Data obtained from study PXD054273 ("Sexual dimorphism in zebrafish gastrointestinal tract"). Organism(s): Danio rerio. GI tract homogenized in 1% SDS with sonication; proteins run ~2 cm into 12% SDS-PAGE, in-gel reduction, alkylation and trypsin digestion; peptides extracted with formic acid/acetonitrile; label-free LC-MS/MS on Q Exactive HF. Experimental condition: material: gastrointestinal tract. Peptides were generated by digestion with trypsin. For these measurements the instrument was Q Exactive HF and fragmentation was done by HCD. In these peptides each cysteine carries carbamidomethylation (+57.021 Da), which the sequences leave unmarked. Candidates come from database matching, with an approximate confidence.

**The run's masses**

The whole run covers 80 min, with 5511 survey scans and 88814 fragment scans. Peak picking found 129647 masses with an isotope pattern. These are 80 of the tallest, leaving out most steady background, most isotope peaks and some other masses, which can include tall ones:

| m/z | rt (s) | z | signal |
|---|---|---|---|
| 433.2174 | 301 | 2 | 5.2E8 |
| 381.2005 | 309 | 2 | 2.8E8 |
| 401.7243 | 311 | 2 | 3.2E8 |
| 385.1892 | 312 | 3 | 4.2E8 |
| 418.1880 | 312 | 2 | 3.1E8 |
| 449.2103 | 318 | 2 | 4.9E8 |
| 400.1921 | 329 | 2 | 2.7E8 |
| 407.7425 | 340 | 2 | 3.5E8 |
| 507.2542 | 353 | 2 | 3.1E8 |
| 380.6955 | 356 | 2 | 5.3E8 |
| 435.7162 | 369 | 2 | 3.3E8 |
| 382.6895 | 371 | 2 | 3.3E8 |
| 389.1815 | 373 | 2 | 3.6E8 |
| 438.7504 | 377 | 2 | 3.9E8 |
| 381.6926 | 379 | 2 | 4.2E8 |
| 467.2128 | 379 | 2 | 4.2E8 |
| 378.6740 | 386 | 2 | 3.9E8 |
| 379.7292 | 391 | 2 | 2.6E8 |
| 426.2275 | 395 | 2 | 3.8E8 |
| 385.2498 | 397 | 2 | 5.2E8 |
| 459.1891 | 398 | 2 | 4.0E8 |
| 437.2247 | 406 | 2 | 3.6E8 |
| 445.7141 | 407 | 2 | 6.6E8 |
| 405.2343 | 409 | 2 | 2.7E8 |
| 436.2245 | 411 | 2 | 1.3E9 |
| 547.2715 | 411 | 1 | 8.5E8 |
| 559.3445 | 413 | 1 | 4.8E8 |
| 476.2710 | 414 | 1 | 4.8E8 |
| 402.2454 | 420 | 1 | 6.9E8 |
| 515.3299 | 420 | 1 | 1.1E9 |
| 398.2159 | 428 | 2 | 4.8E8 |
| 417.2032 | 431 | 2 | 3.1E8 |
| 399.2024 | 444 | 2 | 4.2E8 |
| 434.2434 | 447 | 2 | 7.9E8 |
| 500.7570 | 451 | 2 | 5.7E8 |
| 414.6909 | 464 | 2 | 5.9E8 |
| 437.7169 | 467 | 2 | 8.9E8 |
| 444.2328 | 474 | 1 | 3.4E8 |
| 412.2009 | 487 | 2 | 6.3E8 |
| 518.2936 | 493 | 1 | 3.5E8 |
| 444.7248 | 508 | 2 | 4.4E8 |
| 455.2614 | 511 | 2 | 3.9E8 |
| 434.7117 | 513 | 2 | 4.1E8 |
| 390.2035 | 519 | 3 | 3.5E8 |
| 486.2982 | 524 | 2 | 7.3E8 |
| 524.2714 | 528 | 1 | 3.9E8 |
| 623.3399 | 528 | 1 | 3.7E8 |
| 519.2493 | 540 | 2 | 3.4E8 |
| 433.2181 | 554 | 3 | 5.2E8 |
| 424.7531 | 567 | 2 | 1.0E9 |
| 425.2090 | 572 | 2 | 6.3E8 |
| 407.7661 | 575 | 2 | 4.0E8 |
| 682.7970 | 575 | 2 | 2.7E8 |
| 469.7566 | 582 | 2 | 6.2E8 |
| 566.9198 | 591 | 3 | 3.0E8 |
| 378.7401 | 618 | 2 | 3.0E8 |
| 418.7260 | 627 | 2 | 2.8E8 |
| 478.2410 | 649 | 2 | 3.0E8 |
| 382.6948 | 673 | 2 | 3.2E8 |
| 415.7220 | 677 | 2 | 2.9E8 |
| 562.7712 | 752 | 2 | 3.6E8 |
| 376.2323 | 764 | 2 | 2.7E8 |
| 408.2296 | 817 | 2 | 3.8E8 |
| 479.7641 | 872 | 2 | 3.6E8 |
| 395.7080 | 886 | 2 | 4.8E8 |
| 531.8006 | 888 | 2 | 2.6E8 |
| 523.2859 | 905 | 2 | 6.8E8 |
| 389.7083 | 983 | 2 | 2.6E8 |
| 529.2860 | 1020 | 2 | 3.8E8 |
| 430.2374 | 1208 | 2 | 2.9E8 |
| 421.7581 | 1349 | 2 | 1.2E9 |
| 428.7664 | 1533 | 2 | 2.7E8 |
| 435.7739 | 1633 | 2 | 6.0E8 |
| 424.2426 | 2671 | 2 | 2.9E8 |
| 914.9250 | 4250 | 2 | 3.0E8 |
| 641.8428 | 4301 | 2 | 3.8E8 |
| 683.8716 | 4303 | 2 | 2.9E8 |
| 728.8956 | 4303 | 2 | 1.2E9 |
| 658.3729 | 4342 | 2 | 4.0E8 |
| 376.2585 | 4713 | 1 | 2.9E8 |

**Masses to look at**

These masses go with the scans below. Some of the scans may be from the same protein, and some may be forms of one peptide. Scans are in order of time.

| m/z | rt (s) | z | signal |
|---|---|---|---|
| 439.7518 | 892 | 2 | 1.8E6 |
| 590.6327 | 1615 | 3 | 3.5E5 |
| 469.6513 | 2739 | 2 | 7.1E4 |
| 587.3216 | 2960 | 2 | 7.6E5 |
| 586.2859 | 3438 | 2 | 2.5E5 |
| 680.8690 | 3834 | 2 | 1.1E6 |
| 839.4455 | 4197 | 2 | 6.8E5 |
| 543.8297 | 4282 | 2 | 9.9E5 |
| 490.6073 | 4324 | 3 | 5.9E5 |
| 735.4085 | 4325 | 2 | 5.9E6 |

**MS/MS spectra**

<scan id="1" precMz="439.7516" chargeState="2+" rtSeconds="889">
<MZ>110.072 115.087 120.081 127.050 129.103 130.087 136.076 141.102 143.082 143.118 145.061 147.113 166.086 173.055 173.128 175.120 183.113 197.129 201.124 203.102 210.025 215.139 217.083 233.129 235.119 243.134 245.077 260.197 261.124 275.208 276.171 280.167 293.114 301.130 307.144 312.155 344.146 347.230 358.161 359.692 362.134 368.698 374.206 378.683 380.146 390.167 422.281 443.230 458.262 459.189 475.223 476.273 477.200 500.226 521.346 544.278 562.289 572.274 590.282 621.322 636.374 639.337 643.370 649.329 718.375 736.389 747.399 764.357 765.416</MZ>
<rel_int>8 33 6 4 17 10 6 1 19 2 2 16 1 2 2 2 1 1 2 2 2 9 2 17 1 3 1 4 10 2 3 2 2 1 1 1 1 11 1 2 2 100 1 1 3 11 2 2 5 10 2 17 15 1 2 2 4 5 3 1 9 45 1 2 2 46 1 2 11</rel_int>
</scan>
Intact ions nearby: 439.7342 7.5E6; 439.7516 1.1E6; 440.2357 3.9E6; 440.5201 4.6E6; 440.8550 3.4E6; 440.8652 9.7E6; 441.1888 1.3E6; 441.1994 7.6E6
Leading candidate: IEDVFKK, probability 0.85
Assigned peaks: 120.081 [imm. F], 129.103 [y1-H2O], 130.087 [y1-NH3], 147.113 [y1], 215.139 [a2], 243.134 [b2], 275.208 [y2], 358.161 [b3], 374.206 [y6-H2O²⁺], 422.281 [y3], 521.346 [y4], 636.374 [y5], 747.399 [y6-H2O], 765.416 [y6]

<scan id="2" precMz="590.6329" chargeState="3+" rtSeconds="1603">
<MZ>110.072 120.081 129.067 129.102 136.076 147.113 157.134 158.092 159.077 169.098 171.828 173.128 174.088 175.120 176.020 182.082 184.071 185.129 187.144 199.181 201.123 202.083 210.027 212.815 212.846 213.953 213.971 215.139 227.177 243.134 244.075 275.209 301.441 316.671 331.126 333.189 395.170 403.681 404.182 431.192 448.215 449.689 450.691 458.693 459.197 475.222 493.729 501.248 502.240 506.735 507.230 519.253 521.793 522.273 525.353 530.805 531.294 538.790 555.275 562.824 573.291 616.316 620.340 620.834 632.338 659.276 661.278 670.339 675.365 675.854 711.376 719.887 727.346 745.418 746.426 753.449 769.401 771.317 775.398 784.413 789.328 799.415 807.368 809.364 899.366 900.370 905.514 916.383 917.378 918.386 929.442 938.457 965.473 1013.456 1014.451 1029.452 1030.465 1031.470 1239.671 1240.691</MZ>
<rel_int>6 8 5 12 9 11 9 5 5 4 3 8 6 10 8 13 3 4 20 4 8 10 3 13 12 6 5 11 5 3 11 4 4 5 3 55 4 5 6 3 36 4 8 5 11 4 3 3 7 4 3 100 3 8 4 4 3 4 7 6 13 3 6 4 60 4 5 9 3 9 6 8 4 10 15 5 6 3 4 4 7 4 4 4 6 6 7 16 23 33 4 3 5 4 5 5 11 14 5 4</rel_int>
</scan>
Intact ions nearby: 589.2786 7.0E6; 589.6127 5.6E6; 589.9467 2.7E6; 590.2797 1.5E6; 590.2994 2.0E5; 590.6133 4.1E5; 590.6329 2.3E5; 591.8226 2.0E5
Leading candidate: no confident match

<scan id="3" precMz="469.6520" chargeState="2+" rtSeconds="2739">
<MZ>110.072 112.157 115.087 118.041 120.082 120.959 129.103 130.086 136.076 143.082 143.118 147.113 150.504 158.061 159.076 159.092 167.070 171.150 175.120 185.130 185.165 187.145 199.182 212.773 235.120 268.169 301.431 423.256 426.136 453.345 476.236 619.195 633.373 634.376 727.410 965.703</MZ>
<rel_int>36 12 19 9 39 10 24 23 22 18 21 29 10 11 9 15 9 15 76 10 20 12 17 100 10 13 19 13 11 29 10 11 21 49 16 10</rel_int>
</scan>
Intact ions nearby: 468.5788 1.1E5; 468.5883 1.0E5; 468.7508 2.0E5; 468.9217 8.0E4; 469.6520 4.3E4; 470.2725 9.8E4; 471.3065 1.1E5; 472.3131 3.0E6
Leading candidate: unassigned

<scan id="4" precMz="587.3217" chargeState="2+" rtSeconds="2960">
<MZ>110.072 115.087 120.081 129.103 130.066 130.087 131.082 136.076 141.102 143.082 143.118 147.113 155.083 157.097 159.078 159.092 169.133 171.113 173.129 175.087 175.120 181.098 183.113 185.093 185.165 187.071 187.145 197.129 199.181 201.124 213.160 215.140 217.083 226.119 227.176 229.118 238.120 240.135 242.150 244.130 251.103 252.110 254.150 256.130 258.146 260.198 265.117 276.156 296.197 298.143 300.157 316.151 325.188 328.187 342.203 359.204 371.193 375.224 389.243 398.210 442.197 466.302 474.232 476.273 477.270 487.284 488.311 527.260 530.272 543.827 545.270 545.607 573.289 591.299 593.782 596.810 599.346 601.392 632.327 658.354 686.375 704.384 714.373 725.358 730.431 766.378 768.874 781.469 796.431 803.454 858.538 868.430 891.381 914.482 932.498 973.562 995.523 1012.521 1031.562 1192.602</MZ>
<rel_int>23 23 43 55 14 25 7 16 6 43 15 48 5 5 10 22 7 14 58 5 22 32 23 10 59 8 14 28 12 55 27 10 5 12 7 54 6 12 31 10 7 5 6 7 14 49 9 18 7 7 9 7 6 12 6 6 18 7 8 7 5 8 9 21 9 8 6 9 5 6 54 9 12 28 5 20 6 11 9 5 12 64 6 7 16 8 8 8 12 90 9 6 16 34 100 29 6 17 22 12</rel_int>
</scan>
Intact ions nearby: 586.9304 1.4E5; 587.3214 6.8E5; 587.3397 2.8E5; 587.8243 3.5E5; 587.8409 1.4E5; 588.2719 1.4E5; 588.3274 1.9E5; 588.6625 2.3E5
Leading candidate: AAVEVLDSIEK, probability 0.99
Assigned peaks: 115.087 [a2], 129.103 [y1-H2O], 130.087 [y1-NH3], 143.082 [b2], 147.113 [y1], 242.150 [b3], 258.146 [y2-H2O], 276.156 [y2], 300.157 [int AVE], 328.187 [int VEV], 342.203 [int EVL], 371.193 [b4], 389.243 [y3], 476.273 [y4], 573.289 [y5-H2O], 591.299 [y5], 686.375 [y6-H2O], 704.384 [y6], 803.454 [y7], 914.482 [y8-H2O], 932.498 [y8], 1031.562 [y9]
Probably mixed in: SLDKEILDLK, 2+, precursor 587.34. Ions: 201.124 [b2], 260.198 [y2], 316.151 [b3], 375.224 [y3], 488.311 [y4], 601.392 [y5], 730.431 [y6], 973.562 [y8]

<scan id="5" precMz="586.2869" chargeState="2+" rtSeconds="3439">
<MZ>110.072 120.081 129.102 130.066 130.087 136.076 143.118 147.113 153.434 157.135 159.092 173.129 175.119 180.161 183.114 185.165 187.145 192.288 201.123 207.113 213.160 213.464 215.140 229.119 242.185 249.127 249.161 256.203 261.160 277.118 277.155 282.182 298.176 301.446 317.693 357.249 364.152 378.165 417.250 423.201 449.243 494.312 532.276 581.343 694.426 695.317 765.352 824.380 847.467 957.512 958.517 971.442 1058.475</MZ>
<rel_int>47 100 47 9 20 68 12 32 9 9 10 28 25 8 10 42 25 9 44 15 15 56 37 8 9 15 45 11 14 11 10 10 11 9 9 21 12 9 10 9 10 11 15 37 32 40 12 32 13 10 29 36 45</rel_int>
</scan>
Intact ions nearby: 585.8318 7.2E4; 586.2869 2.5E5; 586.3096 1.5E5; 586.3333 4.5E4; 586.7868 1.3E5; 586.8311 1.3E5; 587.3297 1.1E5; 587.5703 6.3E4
Leading candidate: ISFEYDLER, probability 0.90
Assigned peaks: 120.081 [imm. F], 136.076 [imm. Y], 173.129 [a2], 175.119 [y1], 183.114 [b2-H2O], 201.123 [b2], 364.152 [int SFE], 417.250 [y3], 532.276 [y4], 824.380 [y6], 971.442 [y7], 1058.475 [y8]

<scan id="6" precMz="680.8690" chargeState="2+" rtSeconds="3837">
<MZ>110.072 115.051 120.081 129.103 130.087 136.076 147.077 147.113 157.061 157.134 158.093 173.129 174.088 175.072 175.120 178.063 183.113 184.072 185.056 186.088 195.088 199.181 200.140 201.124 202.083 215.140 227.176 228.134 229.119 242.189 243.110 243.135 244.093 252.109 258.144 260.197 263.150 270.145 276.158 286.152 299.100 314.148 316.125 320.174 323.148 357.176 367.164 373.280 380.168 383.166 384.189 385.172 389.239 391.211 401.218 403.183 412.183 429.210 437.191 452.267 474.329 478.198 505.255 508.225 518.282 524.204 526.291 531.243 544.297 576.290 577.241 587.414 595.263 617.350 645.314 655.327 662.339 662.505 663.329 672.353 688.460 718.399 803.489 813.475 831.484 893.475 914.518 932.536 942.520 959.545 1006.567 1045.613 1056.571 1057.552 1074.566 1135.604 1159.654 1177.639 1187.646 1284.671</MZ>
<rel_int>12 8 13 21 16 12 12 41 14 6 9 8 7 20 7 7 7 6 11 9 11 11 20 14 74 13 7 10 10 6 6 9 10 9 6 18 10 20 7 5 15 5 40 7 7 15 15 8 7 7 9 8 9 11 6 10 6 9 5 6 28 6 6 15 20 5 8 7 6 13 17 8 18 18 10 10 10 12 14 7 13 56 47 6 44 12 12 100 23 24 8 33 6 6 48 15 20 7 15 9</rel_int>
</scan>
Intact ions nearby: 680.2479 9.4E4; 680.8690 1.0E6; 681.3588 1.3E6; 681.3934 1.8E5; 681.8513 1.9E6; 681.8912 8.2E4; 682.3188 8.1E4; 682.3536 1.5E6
Leading candidate: SNNLEDTITLIK, probability 0.99
Assigned peaks: 129.103 [y1-H2O], 130.087 [y1-NH3], 147.113 [y1], 174.088 [a2], 184.072 [b2-H2O], 185.056 [b2-NH3], 202.083 [b2], 242.189 [y2-H2O], 260.197 [y2], 299.100 [b3-NH3], 316.125 [b3], 357.176 [int NLE], 373.280 [y3], 412.183 [b4-NH3], 429.210 [b4], 474.329 [y4], 587.414 [y5], 672.353 [precursor-NH3²⁺], 688.460 [y6], 803.489 [y7], 914.518 [y8-H2O], 932.536 [y8], 1045.613 [y9], 1159.654 [y10]

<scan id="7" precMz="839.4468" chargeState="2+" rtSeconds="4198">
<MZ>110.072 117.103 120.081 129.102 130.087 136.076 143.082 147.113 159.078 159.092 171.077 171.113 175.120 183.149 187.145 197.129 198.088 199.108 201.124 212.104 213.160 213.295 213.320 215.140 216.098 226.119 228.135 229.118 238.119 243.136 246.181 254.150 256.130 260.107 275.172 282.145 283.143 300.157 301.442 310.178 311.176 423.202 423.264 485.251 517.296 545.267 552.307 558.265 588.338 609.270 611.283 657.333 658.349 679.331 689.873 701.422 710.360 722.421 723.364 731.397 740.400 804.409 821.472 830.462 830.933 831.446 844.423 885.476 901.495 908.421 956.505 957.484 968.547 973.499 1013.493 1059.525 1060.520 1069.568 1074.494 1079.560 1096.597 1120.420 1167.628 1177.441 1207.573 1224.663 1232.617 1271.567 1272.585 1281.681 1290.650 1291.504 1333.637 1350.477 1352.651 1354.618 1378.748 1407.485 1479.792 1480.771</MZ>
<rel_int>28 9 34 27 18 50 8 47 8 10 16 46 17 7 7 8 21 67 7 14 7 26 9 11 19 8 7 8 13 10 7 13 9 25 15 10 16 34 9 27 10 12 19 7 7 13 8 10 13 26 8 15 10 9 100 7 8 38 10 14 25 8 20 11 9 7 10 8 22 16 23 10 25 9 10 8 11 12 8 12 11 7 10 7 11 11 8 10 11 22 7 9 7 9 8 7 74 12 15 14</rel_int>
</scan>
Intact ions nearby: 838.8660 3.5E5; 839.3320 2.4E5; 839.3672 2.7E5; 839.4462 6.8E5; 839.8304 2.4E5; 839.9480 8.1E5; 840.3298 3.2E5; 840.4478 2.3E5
Leading candidate: TPTPGGAQFVGLELYK, probability 0.99
Assigned peaks: 120.081 [imm. F], 129.102 [y1-H2O], 130.087 [y1-NH3], 136.076 [imm. Y], 147.113 [y1], 171.113 [a2], 199.108 [b2], 212.104 [int PGG], 215.140 [int LE-CO], 238.119 [int TPG-H2O], 243.136 [int LE], 256.130 [int TPG], 282.145 [b3-H2O], 283.143 [int PGGA], 300.157 [b3], 310.178 [y2], 423.264 [y3], 552.307 [y4], 558.265 [int PGGAQF], 689.873 [y13²⁺], 710.360 [b8], 722.421 [y6], 731.397 [y14-H2O²⁺], 740.400 [y14²⁺], 821.472 [y7], 830.933 [precursor-NH3²⁺], 968.547 [y8], 1013.493 [b11], 1079.560 [y9-NH3], 1096.597 [y9], 1167.628 [y10], 1224.663 [y11], 1281.681 [y12], 1378.748 [y13], 1479.792 [y14]

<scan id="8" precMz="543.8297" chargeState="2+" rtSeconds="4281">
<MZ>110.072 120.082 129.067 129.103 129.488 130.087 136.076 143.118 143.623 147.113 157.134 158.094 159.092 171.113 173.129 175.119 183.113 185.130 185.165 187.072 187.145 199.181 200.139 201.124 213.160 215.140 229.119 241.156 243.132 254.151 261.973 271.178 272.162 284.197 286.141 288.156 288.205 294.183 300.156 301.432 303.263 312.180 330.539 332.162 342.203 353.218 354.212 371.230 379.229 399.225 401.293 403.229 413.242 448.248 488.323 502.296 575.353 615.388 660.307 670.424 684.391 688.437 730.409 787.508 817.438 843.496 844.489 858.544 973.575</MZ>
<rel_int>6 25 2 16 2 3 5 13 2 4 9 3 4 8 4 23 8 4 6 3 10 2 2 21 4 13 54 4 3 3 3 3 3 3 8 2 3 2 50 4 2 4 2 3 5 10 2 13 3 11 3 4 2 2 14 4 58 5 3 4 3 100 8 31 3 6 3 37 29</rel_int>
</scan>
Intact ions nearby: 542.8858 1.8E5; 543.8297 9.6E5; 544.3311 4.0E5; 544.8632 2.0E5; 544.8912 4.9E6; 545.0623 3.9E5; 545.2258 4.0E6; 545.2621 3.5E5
Leading candidate: LDAVLSSLLR, probability 0.99
Assigned peaks: 143.118 [int AV-CO], 158.094 [y1-NH3], 171.113 [int AV], 175.119 [y1], 185.165 [int VL-CO], 187.072 [int DA], 201.124 [a2], 213.160 [int VL], 229.119 [b2], 271.178 [y2-NH3], 272.162 [a3], 284.197 [int AVL], 286.141 [int DAV], 288.156 [int LSS], 288.205 [y2], 300.156 [b3], 371.230 [a4], 399.225 [b4], 401.293 [y3], 488.323 [y4], 575.353 [y5], 670.424 [y6-H2O], 688.437 [y6], 787.508 [y7], 858.544 [y8], 973.575 [y9]
Probably mixed in: EIIDLVLDR, 2+, precursor 543.31. Ions: 403.229 [y3], 615.388 [y5], 730.409 [y6], 843.496 [y7]

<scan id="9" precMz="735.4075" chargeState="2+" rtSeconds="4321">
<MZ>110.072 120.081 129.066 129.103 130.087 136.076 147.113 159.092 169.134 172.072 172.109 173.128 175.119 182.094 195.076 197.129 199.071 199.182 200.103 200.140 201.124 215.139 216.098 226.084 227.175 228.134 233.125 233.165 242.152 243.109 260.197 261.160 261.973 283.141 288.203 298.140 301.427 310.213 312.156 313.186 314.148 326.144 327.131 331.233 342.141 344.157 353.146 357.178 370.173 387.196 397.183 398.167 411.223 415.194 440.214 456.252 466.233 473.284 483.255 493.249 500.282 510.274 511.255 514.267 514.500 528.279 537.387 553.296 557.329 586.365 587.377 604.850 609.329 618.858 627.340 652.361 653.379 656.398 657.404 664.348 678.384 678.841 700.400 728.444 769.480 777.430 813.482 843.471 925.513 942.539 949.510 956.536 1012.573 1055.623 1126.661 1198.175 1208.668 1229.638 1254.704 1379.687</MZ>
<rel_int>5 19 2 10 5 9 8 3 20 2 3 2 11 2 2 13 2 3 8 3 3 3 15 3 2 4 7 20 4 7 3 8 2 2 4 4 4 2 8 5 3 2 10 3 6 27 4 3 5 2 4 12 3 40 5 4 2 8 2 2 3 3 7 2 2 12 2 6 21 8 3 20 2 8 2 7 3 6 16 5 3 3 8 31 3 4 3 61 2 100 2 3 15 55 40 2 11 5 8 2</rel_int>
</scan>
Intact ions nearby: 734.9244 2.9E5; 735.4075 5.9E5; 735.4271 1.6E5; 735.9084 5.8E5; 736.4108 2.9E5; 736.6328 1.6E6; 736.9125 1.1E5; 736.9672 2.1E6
Leading candidate: TNQAIVDAALNALR, probability 0.99
Assigned peaks: 172.109 [int QA-CO], 175.119 [y1], 199.071 [b2-NH3], 200.103 [int QA], 200.140 [int LN-CO], 216.098 [b2], 228.134 [int LN], 243.109 [int NQ], 288.203 [y2], 313.186 [int QAI], 314.148 [int NQA], 326.144 [b3-H2O], 327.131 [b3-NH3], 344.157 [b3], 357.178 [int VDAA], 387.196 [a4], 397.183 [b4-H2O], 398.167 [b4-NH3], 415.194 [b4], 473.284 [y4], 500.282 [a5], 510.274 [b5-H2O], 511.255 [b5-NH3], 528.279 [b5], 586.365 [y5], 618.858 [y12-H2O²⁺], 657.404 [y6], 728.444 [y7], 843.471 [y8], 925.513 [y9-NH3], 942.539 [y9], 1055.623 [y10], 1126.661 [y11]
Probably mixed in: IFPVDQLVPEAIK, 2+, precursor 734.93. Ions: 147.113 [y1], 260.197 [y2], 261.160 [b2], 331.233 [y3], 557.329 [y5], 656.398 [y6], 769.480 [y7], 1012.573 [y9]

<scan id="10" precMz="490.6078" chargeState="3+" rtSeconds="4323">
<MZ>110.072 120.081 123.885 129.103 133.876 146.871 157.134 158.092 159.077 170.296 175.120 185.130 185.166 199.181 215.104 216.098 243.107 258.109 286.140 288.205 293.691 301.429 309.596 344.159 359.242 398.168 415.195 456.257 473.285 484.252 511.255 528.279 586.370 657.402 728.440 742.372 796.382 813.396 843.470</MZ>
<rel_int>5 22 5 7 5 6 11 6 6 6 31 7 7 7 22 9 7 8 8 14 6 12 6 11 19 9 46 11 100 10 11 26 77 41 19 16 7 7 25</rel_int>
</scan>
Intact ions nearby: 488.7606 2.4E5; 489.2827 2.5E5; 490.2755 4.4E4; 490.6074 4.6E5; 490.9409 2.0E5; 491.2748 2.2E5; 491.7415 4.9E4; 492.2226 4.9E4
The same neutral mass as scan 9, at another charge and at about the same time. Shared peaks include scan 9's b5, y1, y2, y4, y5, y6, y7 and y8.
Leading candidate: TNQAIVDAALNALR, probability 0.99
Assigned peaks: 157.134 [int AI-CO], 158.092 [y1-NH3], 175.120 [y1], 185.130 [int AI], 215.104 [int VD], 216.098 [b2], 243.107 [int NQ], 258.109 [int DAA], 286.140 [int VDA], 288.205 [y2], 293.691 [y5²⁺], 344.159 [b3], 359.242 [y3], 398.168 [b4-NH3], 415.195 [b4], 456.257 [y4-NH3], 473.285 [y4], 511.255 [b5-NH3], 528.279 [b5], 586.370 [y5], 657.402 [y6], 728.440 [y7], 742.372 [b7], 796.382 [b8-NH3], 843.470 [y8]

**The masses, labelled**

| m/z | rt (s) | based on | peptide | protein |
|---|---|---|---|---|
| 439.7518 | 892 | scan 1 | IEDVFKK | ckmb |
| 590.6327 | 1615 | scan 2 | unknown | - |
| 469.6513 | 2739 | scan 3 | unknown | - |
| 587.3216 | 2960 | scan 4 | AAVEVLDSIEK | mmut |
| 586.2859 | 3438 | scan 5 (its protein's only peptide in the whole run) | ISFEYDLER | xrn1 (rests on one peptide) |
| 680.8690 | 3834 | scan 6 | SNNLEDTITLIK | prmt3 |
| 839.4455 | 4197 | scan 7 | TPTPGGAQFVGLELYK | cul1b |
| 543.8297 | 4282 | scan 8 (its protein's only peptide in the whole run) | LDAVLSSLLR | adpgk2 (rests on one peptide) |
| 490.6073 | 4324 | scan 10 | TNQAIVDAALNALR | pdia6 |
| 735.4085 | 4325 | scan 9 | TNQAIVDAALNALR | pdia6 |